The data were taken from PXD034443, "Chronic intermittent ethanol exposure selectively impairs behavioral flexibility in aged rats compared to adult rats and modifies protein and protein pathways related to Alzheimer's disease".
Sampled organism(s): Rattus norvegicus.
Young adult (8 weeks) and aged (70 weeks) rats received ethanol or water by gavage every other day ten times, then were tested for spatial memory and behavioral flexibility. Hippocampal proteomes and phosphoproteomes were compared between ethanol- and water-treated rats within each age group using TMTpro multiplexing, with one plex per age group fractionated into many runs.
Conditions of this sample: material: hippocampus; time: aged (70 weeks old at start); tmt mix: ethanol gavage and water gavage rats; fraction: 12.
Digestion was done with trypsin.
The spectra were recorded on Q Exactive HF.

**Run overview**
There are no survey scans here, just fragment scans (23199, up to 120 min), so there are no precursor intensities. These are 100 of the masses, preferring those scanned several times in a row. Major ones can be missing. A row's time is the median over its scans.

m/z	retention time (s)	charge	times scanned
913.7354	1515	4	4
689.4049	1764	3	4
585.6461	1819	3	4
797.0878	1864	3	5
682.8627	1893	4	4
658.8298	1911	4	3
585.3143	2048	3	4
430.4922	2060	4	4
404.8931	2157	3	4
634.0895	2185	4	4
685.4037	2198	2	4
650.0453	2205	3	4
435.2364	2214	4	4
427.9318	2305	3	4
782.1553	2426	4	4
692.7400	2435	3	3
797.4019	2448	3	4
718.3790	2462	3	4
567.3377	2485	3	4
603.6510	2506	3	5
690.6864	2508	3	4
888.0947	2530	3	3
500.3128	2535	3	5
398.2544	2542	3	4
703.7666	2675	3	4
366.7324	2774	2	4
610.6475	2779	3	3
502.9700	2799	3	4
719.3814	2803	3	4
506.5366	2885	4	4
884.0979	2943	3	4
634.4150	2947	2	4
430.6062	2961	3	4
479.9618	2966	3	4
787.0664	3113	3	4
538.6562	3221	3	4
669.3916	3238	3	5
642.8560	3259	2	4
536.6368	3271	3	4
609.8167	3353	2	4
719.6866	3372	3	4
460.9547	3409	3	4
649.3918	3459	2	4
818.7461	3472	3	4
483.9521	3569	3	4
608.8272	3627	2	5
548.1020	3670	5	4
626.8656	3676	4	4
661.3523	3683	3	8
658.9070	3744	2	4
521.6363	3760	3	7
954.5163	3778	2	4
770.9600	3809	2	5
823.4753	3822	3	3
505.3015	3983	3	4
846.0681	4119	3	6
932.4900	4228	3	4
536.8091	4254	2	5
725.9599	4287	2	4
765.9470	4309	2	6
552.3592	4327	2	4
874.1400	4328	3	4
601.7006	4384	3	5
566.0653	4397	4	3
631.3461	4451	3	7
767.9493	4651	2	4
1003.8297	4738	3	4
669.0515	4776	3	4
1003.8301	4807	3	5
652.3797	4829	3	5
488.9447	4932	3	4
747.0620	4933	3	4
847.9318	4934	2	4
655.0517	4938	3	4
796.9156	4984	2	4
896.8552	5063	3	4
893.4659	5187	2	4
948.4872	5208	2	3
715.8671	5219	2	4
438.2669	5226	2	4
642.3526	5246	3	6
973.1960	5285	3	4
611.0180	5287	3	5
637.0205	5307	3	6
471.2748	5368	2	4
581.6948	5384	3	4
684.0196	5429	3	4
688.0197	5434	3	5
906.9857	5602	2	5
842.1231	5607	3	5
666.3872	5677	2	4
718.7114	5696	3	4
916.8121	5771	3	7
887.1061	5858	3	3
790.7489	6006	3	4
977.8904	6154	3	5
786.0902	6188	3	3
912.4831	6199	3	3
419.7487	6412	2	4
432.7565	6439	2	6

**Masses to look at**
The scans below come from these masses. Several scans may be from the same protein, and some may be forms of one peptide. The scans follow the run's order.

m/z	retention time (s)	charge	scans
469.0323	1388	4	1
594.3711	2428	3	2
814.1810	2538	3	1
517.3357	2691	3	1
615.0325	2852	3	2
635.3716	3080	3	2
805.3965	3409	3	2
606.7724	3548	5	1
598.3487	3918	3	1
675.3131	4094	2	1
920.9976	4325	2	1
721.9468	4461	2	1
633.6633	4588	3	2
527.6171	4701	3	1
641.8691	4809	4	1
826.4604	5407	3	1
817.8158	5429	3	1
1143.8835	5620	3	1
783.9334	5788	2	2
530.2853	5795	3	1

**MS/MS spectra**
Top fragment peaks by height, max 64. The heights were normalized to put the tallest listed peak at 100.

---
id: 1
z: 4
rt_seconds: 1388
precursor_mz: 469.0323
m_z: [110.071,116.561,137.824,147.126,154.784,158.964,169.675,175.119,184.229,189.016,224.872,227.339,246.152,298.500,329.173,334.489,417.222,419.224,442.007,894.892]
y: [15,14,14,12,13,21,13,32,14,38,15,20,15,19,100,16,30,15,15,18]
Annotation: no ion series assigned
Top hit: unassigned

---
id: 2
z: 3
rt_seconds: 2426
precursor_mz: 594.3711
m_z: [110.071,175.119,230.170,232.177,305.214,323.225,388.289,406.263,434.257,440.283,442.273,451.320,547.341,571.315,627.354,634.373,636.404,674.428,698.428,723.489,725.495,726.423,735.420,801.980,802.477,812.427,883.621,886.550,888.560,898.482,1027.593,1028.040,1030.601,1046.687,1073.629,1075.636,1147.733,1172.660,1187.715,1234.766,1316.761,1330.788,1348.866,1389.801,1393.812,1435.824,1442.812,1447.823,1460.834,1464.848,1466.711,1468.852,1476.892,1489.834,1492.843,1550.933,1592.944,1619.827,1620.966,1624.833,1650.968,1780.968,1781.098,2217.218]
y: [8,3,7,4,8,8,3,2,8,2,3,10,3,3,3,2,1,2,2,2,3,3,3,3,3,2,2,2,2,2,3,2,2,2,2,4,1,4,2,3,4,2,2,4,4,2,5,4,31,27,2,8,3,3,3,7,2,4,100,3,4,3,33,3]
Annotation: 305.214 = intact tag | 406.263 = a1 | 434.257 = b1 | 451.320 = y1 | 547.341 = b2 | 634.373 = b3 | 674.428 = y6(2+) | 735.420 = b4 | 883.621 = y2 | 898.482 = b5 | 1046.687 = y3 | 1147.733 = y4 | 1234.766 = y5 | 1330.788 = b6 | 1781.098 = precursor
Top hit: (tmtpro)-EISTYK(tmtpro)K(tmtpro) (confidence 90%)
Protein: Plexin-B2 (Plxnb2, A6K7K6)

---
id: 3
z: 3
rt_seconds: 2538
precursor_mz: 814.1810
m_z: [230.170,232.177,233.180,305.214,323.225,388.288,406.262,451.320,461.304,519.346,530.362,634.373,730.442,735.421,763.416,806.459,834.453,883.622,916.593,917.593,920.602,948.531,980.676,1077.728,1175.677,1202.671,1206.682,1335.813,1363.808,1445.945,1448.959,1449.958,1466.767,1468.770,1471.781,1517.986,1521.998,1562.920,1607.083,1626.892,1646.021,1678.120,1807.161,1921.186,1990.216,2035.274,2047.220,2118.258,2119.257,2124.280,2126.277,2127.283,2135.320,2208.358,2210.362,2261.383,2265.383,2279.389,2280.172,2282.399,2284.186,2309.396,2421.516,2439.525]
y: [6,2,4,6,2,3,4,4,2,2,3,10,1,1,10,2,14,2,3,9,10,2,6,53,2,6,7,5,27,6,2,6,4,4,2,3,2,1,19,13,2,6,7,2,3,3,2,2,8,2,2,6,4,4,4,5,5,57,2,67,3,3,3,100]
Annotation: 305.214 = intact tag | 406.262 = b1 | 451.320 = y1 | 519.346 = b2 | 634.373 = b3 | 730.442 = int EAPK(tmtpro) | 735.421 = a4 | 763.416 = b4 | 806.459 = a5 | 834.453 = b5 | 883.622 = y2 | 980.676 = y3 | 1077.728 = y4 | 1335.813 = a7 | 1363.808 = b7 | 1607.083 = y6 | 1678.120 = y7 | 1807.161 = y8 | 1990.216 = b10 | 2035.274 = y10
Top hit: (tmtpro)-TLDEAPK(tmtpro)PPK(tmtpro)K(tmtpro) (confidence 99%)
Protein: Misshapen-like kinase 1 (Mink1, F1LP90)

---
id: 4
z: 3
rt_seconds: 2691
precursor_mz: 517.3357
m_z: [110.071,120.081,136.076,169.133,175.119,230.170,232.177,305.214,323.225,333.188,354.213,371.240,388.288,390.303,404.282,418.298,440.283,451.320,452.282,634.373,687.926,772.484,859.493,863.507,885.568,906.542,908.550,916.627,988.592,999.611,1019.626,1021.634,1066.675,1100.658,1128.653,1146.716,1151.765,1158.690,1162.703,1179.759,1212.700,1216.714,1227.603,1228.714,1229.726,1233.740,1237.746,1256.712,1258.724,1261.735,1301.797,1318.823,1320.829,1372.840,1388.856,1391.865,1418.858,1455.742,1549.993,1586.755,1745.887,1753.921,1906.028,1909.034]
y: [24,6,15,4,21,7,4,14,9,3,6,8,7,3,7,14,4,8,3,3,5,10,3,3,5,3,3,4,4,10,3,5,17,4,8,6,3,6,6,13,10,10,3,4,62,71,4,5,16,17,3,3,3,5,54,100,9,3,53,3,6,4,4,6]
Annotation: 175.119 = y1 | 305.214 = intact tag | 354.213 = y3-NH3 | 371.240 = y3 | 404.282 = b1 | 634.373 = b3 | 916.627 = y5 | 1066.675 = b4 | 1146.716 = y7 | 1151.765 = a5 | 1179.759 = b5 | 1549.993 = precursor
Top hit: (tmtpro)-VTEK(tmtpro)IPVR (confidence 90%)
Protein: Heterogeneous nuclear ribonucleoprotein U (Hnrnpu, Q6IMY8)

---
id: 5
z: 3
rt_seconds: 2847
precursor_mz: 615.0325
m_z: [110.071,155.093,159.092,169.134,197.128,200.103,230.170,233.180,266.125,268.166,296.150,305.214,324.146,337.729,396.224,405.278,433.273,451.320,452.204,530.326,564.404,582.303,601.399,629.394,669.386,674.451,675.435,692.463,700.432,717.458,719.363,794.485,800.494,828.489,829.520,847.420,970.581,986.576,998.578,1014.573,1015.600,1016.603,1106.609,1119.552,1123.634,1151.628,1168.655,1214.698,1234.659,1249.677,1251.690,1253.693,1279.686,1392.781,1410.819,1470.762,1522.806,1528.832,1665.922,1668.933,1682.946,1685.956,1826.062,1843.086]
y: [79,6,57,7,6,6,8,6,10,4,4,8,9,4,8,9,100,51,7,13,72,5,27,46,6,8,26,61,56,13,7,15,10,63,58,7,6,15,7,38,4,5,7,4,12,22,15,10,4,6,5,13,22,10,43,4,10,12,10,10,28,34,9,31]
Annotation: 110.071 = H immonium | 159.092 = W immonium | 169.134 = int PV-CO | 197.128 = int PV | 200.103 = int AQ | 266.125 = int HQ | 268.166 = int PVA | 296.150 = int WH-CO | 305.214 = intact tag | 324.146 = int WH | 396.224 = int PVAQ | 405.278 = a1 | 433.273 = b1 | 451.320 = y1 | 452.204 = int QWH | 530.326 = b2 | 564.404 = y2 | 582.303 = int PVAQW | 601.399 = a3 | 629.394 = b3 | 674.451 = y3-H2O | 675.435 = y3-NH3 | 692.463 = y3 | 700.432 = b4 | 719.363 = int PVAQWH | 800.494 = a5 | 828.489 = b5 | 829.520 = y4 | 986.576 = a6 | 998.578 = y5-NH3 | 1014.573 = b6 | 1015.600 = y5 | 1123.634 = a7 | 1151.628 = b7 | 1214.698 = y7 | 1251.690 = a8 | 1279.686 = b8 | 1392.781 = b9 | 1410.819 = y9 | 1843.086 = precursor
Top hit: (tmtpro)-QPVAQWHQLK(tmtpro) (confidence 99%)
Protein: Isoform 2 of Synaptotagmin-7 (Syt7, Q62747-2) (or a close relative)

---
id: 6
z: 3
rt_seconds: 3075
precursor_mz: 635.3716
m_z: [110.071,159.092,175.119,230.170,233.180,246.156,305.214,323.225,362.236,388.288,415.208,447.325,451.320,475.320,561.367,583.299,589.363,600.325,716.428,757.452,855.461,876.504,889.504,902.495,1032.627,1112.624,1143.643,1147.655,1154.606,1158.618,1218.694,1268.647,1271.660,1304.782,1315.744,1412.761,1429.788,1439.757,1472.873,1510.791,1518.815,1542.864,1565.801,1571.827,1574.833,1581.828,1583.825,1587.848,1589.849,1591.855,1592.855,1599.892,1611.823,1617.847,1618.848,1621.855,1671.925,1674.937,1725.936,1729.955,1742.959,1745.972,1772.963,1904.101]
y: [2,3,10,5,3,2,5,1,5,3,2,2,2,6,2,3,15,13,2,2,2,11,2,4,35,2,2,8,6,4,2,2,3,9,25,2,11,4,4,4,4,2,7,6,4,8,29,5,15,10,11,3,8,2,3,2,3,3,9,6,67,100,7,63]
Annotation: 159.092 = W immonium | 175.119 = y1 | 246.156 = y2 | 305.214 = intact tag | 362.236 = b1 | 415.208 = y3-NH3 | 447.325 = a2 | 475.320 = b2 | 561.367 = a3 | 583.299 = y5-NH3 | 589.363 = b3 | 600.325 = y5 | 716.428 = int PADK(tmtpro) | 757.452 = b5 | 855.461 = b6-NH3 | 1032.627 = y6 | 1147.655 = y7 | 1218.694 = y8 | 1304.782 = b7 | 1315.744 = y9 | 1412.761 = y10-NH3 | 1429.788 = y10 | 1472.873 = b9 | 1542.864 = y11 | 1904.101 = precursor
Top hit: (tmtpro)-GINPADK(tmtpro)PAWAR (confidence 99%)
Protein: Misshapen-like kinase 1 (Mink1, F1LP90)

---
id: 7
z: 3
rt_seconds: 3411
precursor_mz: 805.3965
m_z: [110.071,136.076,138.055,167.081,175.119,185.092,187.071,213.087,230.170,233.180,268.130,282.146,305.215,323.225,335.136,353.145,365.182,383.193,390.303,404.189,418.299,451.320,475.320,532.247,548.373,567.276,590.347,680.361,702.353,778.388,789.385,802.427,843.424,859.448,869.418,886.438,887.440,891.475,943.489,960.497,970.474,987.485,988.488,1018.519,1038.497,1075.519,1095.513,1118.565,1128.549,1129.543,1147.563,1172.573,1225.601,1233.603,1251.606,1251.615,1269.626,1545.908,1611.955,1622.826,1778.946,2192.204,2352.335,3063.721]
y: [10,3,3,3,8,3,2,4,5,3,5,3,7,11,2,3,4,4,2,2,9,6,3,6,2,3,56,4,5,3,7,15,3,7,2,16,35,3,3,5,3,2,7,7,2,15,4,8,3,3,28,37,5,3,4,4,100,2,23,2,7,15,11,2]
Annotation: 175.119 = y1 | 282.146 = int PPS | 305.215 = intact tag | 383.193 = int PPST | 390.303 = a1 | 404.189 = y4 | 418.299 = b1 | 475.320 = b2 | 532.247 = y6 | 567.276 = int PPSTPS | 590.347 = b3 | 702.353 = y8 | 789.385 = y9 | 802.427 = b5 | 859.448 = b6 | 869.418 = y10-NH3 | 886.438 = y10 | 960.497 = b7 | 987.485 = y11 | 1128.549 = b9-H2O | 1129.543 = b9-H2O+i | 1225.601 = b10-H2O | 1251.606 = y14-NH3
Top hit: (tmtpro)-LGDPDGTGEPPSTPSGLGAGGDR (confidence 99%)
Protein: DM1 locus, WD repeat containing (Dmwd, F1M3D2)

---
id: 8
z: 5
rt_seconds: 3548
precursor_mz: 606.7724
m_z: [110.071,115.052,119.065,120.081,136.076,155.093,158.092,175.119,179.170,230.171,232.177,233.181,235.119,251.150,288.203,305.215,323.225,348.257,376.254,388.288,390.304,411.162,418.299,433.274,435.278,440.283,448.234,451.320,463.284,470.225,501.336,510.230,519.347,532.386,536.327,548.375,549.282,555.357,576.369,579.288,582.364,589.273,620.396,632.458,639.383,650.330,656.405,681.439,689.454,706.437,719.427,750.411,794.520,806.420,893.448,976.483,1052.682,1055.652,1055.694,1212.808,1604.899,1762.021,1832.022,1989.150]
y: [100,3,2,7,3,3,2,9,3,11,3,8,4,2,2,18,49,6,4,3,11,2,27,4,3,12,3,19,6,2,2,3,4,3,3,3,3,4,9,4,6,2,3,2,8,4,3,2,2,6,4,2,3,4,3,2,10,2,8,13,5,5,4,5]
Annotation: no ion series assigned
Top hit: no confident match

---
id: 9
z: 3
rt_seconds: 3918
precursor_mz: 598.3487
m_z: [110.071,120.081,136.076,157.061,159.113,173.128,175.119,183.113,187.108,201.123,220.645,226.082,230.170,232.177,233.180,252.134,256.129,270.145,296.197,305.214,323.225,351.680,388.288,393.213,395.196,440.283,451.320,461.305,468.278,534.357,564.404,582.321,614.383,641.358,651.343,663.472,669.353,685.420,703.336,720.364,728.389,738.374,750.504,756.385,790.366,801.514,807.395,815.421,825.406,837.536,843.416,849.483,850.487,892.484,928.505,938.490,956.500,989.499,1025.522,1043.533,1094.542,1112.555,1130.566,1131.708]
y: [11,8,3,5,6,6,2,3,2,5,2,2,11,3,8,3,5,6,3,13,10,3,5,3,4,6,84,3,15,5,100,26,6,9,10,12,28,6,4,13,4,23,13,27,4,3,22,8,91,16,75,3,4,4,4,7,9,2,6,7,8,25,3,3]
Annotation: 136.076 = Y immonium | 159.113 = int SV-CO | 173.128 = int SI-CO | 183.113 = int SI-H2O | 187.108 = int SV | 201.123 = int SI | 305.214 = intact tag | 440.283 = a1 | 451.320 = y1 | 468.278 = b1 | 564.404 = y2 | 582.321 = b2 | 641.358 = a3 | 651.343 = b3-H2O | 663.472 = y3 | 669.353 = b3 | 728.389 = a4 | 738.374 = b4-H2O | 750.504 = y4 | 756.385 = b4 | 815.421 = a5 | 825.406 = b5-H2O | 837.536 = y5 | 843.416 = b5 | 928.505 = a6 | 938.490 = b6-H2O | 956.500 = b6 | 1025.522 = b7-H2O | 1043.533 = b7 | 1112.555 = b8-H2O | 1130.566 = b8
Top hit: (tmtpro)-YNSSSISSVLK(tmtpro) (confidence 99%)
Protein: FMR1 autosomal homolog 2 (Fxr2, A0A8J8YNR6)

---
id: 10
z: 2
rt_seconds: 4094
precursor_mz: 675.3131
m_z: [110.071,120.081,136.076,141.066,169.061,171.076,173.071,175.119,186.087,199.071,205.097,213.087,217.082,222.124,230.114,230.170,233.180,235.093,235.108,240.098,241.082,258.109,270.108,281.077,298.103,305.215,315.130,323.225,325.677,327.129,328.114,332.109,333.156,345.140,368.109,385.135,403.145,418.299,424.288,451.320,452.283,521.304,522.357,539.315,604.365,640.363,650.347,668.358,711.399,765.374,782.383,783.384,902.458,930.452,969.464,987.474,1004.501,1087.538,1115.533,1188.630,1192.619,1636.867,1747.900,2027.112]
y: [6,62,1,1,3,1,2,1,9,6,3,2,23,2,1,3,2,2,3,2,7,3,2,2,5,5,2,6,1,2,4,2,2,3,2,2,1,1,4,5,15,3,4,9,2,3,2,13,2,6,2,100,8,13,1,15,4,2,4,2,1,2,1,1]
Annotation: 120.081 = F immonium | 186.087 = int GQ | 205.097 = int FG | 217.082 = y2-H2O | 230.114 = int QE-CO | 235.093 = y2 | 240.098 = int QE-H2O | 258.109 = int QE | 305.215 = intact tag | 315.130 = int GQE | 332.109 = int SED | 333.156 = int FGQ | 345.140 = y3-H2O | 403.145 = y4-NH3 | 424.288 = a1 | 452.283 = b1 | 521.304 = b2-H2O | 539.315 = b2 | 640.363 = a3 | 650.347 = b3-H2O | 668.358 = b3 | 765.374 = b4-H2O | 783.384 = b4 | 902.458 = a5 | 930.452 = b5 | 969.464 = b6-H2O | 987.474 = b6 | 1087.538 = a7 | 1115.533 = b7
Top hit: (tmtpro)-FSEDFGQES (confidence 99%)
Protein: Vacuolar protein sorting-associated protein 4A (Vps4a, Q793F9)

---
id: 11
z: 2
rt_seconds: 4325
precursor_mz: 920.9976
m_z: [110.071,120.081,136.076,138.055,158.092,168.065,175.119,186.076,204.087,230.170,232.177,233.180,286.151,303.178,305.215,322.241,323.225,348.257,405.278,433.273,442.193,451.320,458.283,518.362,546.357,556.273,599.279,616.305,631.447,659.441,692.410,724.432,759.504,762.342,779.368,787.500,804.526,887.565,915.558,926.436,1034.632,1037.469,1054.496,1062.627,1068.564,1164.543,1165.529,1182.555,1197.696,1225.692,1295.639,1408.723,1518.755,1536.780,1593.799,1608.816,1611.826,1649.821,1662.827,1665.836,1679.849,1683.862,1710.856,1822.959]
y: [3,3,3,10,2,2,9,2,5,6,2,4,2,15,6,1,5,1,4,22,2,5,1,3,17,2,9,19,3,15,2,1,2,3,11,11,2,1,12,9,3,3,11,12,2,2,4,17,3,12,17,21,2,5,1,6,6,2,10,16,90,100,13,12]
Annotation: 120.081 = F immonium | 136.076 = Y immonium | 158.092 = y1-NH3 | 175.119 = y1 | 286.151 = y2-NH3 | 303.178 = y2 | 305.215 = intact tag | 405.278 = a1 | 433.273 = b1 | 442.193 = int PSEQ | 518.362 = a2 | 546.357 = b2 | 599.279 = y5-NH3 | 616.305 = y5 | 631.447 = a3 | 659.441 = b3 | 759.504 = a4 | 762.342 = y6-NH3 | 779.368 = y6 | 787.500 = b4 | 887.565 = a5 | 915.558 = b5 | 926.436 = y7 | 1034.632 = a6 | 1037.469 = y8-NH3 | 1054.496 = y8 | 1062.627 = b6 | 1164.543 = y9-H2O | 1165.529 = y9-NH3 | 1182.555 = y9 | 1197.696 = a7 | 1225.692 = b7 | 1295.639 = y10 | 1408.723 = y11
Top hit: (tmtpro)-QLLQQFYPSEQR (confidence 99%)
Protein: Acyl-CoA synthetase family member 3 (Acsf3, D3ZUX7)

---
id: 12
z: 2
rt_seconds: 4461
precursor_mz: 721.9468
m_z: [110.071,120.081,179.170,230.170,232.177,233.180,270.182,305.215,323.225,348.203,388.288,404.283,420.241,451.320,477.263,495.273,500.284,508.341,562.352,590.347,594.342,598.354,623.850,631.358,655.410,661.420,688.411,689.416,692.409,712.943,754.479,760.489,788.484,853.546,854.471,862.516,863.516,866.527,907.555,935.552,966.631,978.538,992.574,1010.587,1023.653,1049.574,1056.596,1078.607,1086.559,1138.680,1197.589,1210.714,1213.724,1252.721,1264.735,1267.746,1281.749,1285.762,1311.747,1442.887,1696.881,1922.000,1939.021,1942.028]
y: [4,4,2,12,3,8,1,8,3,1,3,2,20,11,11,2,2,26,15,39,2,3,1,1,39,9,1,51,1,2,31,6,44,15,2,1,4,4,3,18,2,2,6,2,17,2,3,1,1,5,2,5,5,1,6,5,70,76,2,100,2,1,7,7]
Annotation: 120.081 = F immonium | 270.182 = int GLV | 305.215 = intact tag | 420.241 = b1 | 451.320 = y1 | 477.263 = b2 | 508.341 = y2 | 562.352 = a3 | 590.347 = b3 | 655.410 = y3 | 661.420 = a4 | 689.416 = b4 | 712.943 = precursor-H2O(2+) | 754.479 = y4 | 760.489 = a5 | 788.484 = b5 | 853.546 = y5 | 907.555 = a6 | 935.552 = b6 | 966.631 = y6 | 992.574 = b7 | 1023.653 = y7 | 1442.887 = precursor
Top hit: (tmtpro)-DGLVVFGK(tmtpro) (confidence 99%)
Protein: Secernin-1 (Scrn1, Q6AY84)

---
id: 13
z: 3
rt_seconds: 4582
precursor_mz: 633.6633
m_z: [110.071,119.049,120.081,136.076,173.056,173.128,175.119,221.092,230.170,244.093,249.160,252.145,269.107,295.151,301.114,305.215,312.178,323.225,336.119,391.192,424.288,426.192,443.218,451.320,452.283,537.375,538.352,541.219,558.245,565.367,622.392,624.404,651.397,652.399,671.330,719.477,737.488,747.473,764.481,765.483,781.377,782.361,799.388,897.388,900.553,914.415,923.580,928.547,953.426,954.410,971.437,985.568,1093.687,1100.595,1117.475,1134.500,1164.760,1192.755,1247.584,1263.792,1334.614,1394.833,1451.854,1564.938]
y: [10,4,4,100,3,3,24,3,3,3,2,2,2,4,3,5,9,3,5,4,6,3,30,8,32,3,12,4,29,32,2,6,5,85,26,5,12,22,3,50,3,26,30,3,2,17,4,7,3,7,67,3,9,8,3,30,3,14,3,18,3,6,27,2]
Annotation: 110.071 = H immonium | 120.081 = F immonium | 136.076 = Y immonium | 173.056 = int GD | 175.119 = y1 | 221.092 = int YG | 244.093 = int DQ | 269.107 = int MH | 295.151 = y2-NH3 | 301.114 = int GDQ | 305.215 = intact tag | 312.178 = y2 | 336.119 = int YGD | 391.192 = y6-H2O(2+) | 424.288 = a1 | 426.192 = y3-NH3 | 443.218 = y3 | 452.283 = b1 | 537.375 = a2 | 541.219 = y4-NH3 | 558.245 = y4 | 565.367 = b2 | 624.404 = a3 | 652.399 = b3 | 671.330 = y5 | 737.488 = a4 | 747.473 = b4-H2O | 765.483 = b4 | 781.377 = y6-H2O | 782.361 = y6-NH3 | 799.388 = y6 | 897.388 = y7-NH3 | 900.553 = a5 | 914.415 = y7 | 928.547 = b5 | 953.426 = y8-H2O | 954.410 = y8-NH3 | 971.437 = y8 | 985.568 = b6 | 1100.595 = b7 | 1117.475 = y9-NH3 | 1134.500 = y9 | 1247.584 = y10 | 1334.614 = y11
Top hit: (tmtpro)-FLSLYGDQLDMHR (confidence 99%)
Protein: Isochorismatase domain-containing protein 1 (Isoc1, F2Z3T7)

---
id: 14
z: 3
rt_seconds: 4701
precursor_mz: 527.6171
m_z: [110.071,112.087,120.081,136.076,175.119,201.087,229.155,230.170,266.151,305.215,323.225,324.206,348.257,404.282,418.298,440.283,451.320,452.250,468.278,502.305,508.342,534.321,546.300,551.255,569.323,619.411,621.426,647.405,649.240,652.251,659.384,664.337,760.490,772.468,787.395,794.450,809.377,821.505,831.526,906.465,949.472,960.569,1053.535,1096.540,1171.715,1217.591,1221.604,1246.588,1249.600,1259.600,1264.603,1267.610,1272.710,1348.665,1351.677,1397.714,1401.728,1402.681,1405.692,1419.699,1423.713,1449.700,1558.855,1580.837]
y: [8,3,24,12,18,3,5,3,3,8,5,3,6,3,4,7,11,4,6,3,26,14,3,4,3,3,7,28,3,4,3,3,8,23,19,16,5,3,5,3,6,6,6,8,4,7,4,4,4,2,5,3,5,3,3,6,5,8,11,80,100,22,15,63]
Annotation: 112.087 = R-NH3 immonium | 120.081 = F immonium | 136.076 = Y immonium | 175.119 = y1 | 305.215 = intact tag | 440.283 = a1 | 468.278 = b1 | 546.300 = y5 | 659.384 = y6 | 772.468 = y7 | 809.377 = b4 | 949.472 = y9-NH3 | 1096.540 = y10-NH3 | 1580.837 = precursor
Top hit: (tmtpro)-YFGDIISVGQR, carrying a sodium ion in place of a proton (+21.982 Da) at an undetermined site (confidence 65%)
Protein: Isochorismatase domain-containing protein 1 (Isoc1, F2Z3T7), if the peptide is right

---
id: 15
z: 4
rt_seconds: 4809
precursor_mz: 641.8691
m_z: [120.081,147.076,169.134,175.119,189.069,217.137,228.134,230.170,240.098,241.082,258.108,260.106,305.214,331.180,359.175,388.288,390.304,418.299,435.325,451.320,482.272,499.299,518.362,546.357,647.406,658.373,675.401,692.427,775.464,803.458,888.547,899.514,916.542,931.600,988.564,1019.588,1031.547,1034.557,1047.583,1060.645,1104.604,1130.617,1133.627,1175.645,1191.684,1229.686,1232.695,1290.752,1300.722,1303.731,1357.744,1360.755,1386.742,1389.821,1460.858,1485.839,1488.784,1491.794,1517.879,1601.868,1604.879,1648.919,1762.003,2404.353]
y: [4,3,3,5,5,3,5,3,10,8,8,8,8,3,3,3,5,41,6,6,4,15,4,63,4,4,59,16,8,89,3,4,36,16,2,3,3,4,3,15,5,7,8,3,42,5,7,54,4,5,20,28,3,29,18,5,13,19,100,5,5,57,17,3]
Annotation: 175.119 = y1 | 189.069 = int MG | 228.134 = int NI | 240.098 = int QE-H2O | 258.108 = int QE | 260.106 = int MGA | 305.214 = intact tag | 359.175 = int MGAV | 390.304 = a1 | 418.299 = b1 | 482.272 = y4-NH3 | 499.299 = y4 | 518.362 = a2 | 546.357 = b2 | 647.406 = a3 | 658.373 = b3-NH3 | 675.401 = b3 | 775.464 = a4 | 803.458 = b4 | 888.547 = a5 | 899.514 = b5-NH3 | 916.542 = b5 | 931.600 = y5 | 1019.588 = a6 | 1047.583 = b6 | 1060.645 = y6 | 1104.604 = b7 | 1130.617 = b15-NH3(2+) | 1175.645 = b8 | 1191.684 = y7 | 1290.752 = y8 | 1389.821 = y9 | 1460.858 = y10 | 1517.879 = y11 | 1648.919 = y12 | 1762.003 = y13
Top hit: (tmtpro)-LQEQLMGAVVMEK(tmtpro)PNIR (confidence 99%)
Protein: Vacuolar protein sorting-associated protein 4A (Vps4a, Q793F9)

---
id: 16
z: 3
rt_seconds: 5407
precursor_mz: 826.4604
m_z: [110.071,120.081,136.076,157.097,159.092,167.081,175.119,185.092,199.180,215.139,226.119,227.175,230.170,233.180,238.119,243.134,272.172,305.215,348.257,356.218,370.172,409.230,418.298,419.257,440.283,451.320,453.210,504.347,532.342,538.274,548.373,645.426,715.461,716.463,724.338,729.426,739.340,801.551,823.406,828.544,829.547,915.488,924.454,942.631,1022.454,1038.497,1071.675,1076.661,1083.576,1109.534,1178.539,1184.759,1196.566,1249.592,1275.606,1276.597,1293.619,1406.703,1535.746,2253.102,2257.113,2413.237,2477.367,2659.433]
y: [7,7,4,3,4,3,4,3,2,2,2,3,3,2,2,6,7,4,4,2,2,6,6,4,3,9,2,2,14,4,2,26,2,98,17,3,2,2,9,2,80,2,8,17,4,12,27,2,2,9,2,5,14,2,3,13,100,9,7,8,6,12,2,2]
Annotation: 110.071 = H immonium | 157.097 = int VG | 167.081 = int PS-H2O | 175.119 = y1 | 185.092 = int PS | 199.180 = int IL-CO | 215.139 = int IE-CO | 227.175 = int IL | 243.134 = int IE | 272.172 = y2 | 305.215 = intact tag | 356.218 = int LIE | 370.172 = int PSAN | 409.230 = y3 | 419.257 = b1 | 504.347 = a2 | 532.342 = b2 | 538.274 = y4 | 645.426 = b3 | 716.463 = b4 | 724.338 = y6 | 801.551 = a5 | 823.406 = y7 | 829.547 = b5 | 924.454 = y8 | 942.631 = b6 | 1038.497 = y9 | 1071.675 = b7 | 1109.534 = y10 | 1184.759 = b8 | 1196.566 = y11 | 1275.606 = y12-H2O | 1276.597 = y12-NH3 | 1293.619 = y12 | 1406.703 = y13 | 1535.746 = y14 | 2477.367 = precursor
Top hit: (tmtpro)-NILALIELPSANTVGEEHPR (confidence 99%)
Protein: Serine/threonine-protein kinase SMG1 (Smg1, A0A8I6GK52)

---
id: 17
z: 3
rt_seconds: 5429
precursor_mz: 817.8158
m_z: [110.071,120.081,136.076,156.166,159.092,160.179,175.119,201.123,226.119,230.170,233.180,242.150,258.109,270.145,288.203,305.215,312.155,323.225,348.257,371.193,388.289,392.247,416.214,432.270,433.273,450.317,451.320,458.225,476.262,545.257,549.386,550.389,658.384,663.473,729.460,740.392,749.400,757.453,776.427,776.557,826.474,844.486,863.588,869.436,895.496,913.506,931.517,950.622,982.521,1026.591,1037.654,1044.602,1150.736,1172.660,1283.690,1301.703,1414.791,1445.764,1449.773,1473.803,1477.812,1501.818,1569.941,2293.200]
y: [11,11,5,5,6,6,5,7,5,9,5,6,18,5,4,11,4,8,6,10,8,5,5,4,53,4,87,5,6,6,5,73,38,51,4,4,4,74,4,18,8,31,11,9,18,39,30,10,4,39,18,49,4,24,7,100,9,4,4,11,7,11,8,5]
Annotation: 201.123 = int SL | 226.119 = int PQ | 242.150 = int LQ | 258.109 = int QE | 305.215 = intact tag | 371.193 = int LQE | 416.214 = int SSLQ | 433.273 = b1 | 451.320 = y1 | 458.225 = int SLQE | 550.389 = y2 | 658.384 = b3 | 663.473 = y3 | 729.460 = a4 | 757.453 = b4 | 776.557 = y4 | 826.474 = b5-H2O | 844.486 = b5 | 863.588 = y5 | 913.506 = b6-H2O | 931.517 = b6 | 950.622 = y6 | 1026.591 = b7-H2O | 1037.654 = y7 | 1044.602 = b7 | 1150.736 = y8 | 1172.660 = b8 | 1283.690 = b9-H2O | 1301.703 = b9 | 1414.791 = b10 | 1501.818 = b11
Top hit: (tmtpro)-QPQVSSLQEISSSLLVK(tmtpro) (confidence 99%)
Protein: Nesprin-2 (Syne2, A0A8I5ZNW6)

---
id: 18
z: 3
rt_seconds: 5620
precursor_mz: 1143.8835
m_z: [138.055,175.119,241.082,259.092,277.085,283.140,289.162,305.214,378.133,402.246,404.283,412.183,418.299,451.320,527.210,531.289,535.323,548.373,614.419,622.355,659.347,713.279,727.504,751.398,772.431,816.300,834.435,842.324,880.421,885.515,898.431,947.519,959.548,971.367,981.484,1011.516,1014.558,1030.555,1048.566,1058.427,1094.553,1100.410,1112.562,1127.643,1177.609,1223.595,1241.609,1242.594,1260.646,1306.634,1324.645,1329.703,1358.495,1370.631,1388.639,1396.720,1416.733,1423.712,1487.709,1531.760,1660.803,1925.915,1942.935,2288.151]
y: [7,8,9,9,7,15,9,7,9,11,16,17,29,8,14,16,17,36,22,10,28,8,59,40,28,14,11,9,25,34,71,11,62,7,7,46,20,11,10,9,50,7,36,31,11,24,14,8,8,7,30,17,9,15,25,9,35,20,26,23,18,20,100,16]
Annotation: 175.119 = y1 | 277.085 = int EM(ox) | 283.140 = int PGQ | 289.162 = y2 | 305.214 = intact tag | 378.133 = int TEM(ox) | 402.246 = y3 | 404.283 = b1 | 412.183 = int PGQE | 527.210 = int PGQED | 531.289 = y4 | 535.323 = b2 | 622.355 = b3 | 659.347 = y5 | 751.398 = b4 | 772.431 = y6 | 834.435 = b5-CH4SO | 880.421 = b5-H2O | 885.515 = y7 | 898.431 = b5 | 947.519 = b6-CH4SO | 1011.516 = b6 | 1014.558 = y8 | 1048.566 = b7-CH4SO | 1094.553 = b7-H2O | 1112.562 = b7 | 1127.643 = y9 | 1177.609 = b8-CH4SO | 1223.595 = b8-H2O | 1241.609 = b8 | 1324.645 = b9-CH4SO | 1329.703 = y11 | 1370.631 = b9-H2O | 1388.639 = b9 | 1416.733 = y12 | 1423.712 = b10-CH4SO | 1487.709 = b10 | 1531.760 = y13 | 1660.803 = y14 | 1925.915 = y17-NH3 | 1942.935 = y17
Top hit: (tmtpro)-VMSEM(ox)LTEM(ox)VPGQEDSSDLELLQELNR (confidence 99%)
Protein: Target of myb1 like 2 membrane trafficking protein (Tom1l2, A0A8I5ZP70)

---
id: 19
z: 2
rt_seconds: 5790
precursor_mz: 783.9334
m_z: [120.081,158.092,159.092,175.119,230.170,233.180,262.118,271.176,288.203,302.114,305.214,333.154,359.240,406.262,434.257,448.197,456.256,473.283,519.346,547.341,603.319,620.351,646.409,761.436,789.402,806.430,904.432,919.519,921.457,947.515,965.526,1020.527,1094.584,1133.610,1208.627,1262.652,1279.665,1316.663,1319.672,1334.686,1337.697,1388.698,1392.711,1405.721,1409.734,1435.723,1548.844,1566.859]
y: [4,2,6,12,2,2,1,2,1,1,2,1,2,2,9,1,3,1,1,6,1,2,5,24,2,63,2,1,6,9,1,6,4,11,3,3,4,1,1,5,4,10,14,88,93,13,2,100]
Annotation: 120.081 = F immonium | 158.092 = y1-NH3 | 159.092 = W immonium | 175.119 = y1 | 271.176 = y2-NH3 | 288.203 = y2 | 305.214 = intact tag | 333.154 = int FNA | 359.240 = y3 | 406.262 = a1 | 434.257 = b1 | 448.197 = int WFN | 456.256 = y4-NH3 | 473.283 = y4 | 519.346 = a2 | 547.341 = b2 | 603.319 = y5-NH3 | 620.351 = y5 | 646.409 = b3 | 761.436 = b4 | 789.402 = y6-NH3 | 806.430 = y6 | 904.432 = y7-NH3 | 919.519 = a5 | 921.457 = y7 | 947.515 = b5 | 1020.527 = y8 | 1094.584 = b6 | 1133.610 = y9 | 1208.627 = b7 | 1279.665 = b8 | 1566.859 = precursor
Top hit: (tmtpro)-EIVDWFNALR (confidence 99%)
Protein: ArfGAP with dual PH domains 1 (Adap1, A0A8I5ZRW6)

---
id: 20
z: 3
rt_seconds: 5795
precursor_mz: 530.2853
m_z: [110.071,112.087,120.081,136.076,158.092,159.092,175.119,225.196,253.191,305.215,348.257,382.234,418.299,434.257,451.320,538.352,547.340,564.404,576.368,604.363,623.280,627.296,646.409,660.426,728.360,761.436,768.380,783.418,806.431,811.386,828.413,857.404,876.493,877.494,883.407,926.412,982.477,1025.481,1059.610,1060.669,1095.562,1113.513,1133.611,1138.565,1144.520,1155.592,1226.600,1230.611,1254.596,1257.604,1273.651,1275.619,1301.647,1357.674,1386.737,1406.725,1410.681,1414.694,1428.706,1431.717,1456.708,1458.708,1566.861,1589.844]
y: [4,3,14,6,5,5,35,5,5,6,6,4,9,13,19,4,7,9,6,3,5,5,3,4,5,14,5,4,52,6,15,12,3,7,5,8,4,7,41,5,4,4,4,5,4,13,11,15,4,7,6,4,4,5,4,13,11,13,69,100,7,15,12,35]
Against scan 19, this peptide measures about 21.98 Da heavier. The peaks in common include scan 19's b1, b2, b3, y1 and y6. Moved by the same mass: scan 19's b4 to 783.418, b7 to 1230.611, b8 to 1301.647, y9 to 1155.592.
Annotation: 112.087 = R-NH3 immonium | 120.081 = F immonium | 158.092 = y1-NH3 | 159.092 = W immonium | 175.119 = y1 | 305.215 = intact tag | 434.257 = b1 | 547.340 = b2 | 646.409 = b3 | 783.418 = b4 | 806.431 = y6 | 926.412 = y7-NH3 | 1025.481 = y8-NH3 | 1138.565 = y9-NH3 | 1155.592 = y9 | 1230.611 = b7 | 1273.651 = a8 | 1301.647 = b8
Top hit: (tmtpro)-EIVDWFNALR plus a sodium ion in place of a proton (+21.982 Da), site not determined (confidence 90%)
Protein: ArfGAP with dual PH domains 1 (Adap1, A0A8I5ZRW6)

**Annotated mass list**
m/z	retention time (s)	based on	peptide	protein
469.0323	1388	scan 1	unlabelled	-
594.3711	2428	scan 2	(tmtpro)-EISTYK(tmtpro)K(tmtpro)	Plxnb2
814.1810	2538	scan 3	(tmtpro)-TLDEAPK(tmtpro)PPK(tmtpro)K(tmtpro)	Mink1
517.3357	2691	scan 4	(tmtpro)-VTEK(tmtpro)IPVR	Hnrnpu
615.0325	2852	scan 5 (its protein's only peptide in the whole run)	(tmtpro)-QPVAQWHQLK(tmtpro)	Syt7 (or a close relative) (rests on one peptide)
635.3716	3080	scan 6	(tmtpro)-GINPADK(tmtpro)PAWAR	Mink1
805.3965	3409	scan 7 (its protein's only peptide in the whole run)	(tmtpro)-LGDPDGTGEPPSTPSGLGAGGDR	Dmwd (rests on one peptide)
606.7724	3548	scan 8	unlabelled	-
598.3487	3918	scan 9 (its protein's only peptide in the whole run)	(tmtpro)-YNSSSISSVLK(tmtpro)	Fxr2 (rests on one peptide)
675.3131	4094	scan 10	(tmtpro)-FSEDFGQES	Vps4a
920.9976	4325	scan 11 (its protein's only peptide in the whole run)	(tmtpro)-QLLQQFYPSEQR	Acsf3 (rests on one peptide)
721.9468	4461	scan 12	(tmtpro)-DGLVVFGK(tmtpro)	Scrn1
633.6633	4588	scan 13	(tmtpro)-FLSLYGDQLDMHR	Isoc1
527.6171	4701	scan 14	(tmtpro)-YFGDIISVGQR, carrying a sodium ion in place of a proton (+21.982 Da) at an undetermined site (uncertain)	Isoc1, if the peptide is right
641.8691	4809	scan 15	(tmtpro)-LQEQLMGAVVMEK(tmtpro)PNIR	Vps4a
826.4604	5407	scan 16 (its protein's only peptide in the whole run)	(tmtpro)-NILALIELPSANTVGEEHPR	Smg1 (rests on one peptide)
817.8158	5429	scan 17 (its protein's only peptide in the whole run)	(tmtpro)-QPQVSSLQEISSSLLVK(tmtpro)	Syne2 (rests on one peptide)
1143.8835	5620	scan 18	(tmtpro)-VMSEM(ox)LTEM(ox)VPGQEDSSDLELLQELNR	Tom1l2
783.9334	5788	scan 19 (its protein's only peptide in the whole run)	(tmtpro)-EIVDWFNALR	Adap1 (rests on one peptide)
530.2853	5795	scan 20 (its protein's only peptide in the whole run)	(tmtpro)-EIVDWFNALR, carrying a sodium ion in place of a proton (+21.982 Da) at an undetermined site	Adap1 (rests on one peptide)

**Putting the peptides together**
- Scans 3 and 6: 2 peptides of Misshapen-like kinase 1 (Mink1, F1LP90). These scans cover residues 511-522 and 813-823 of its 1336 residues.
- Scans 10 and 15: 2 peptides of Vacuolar protein sorting-associated protein 4A (Vps4a, Q793F9). These scans cover residues 109-125 and 429-437 of its 437 residues.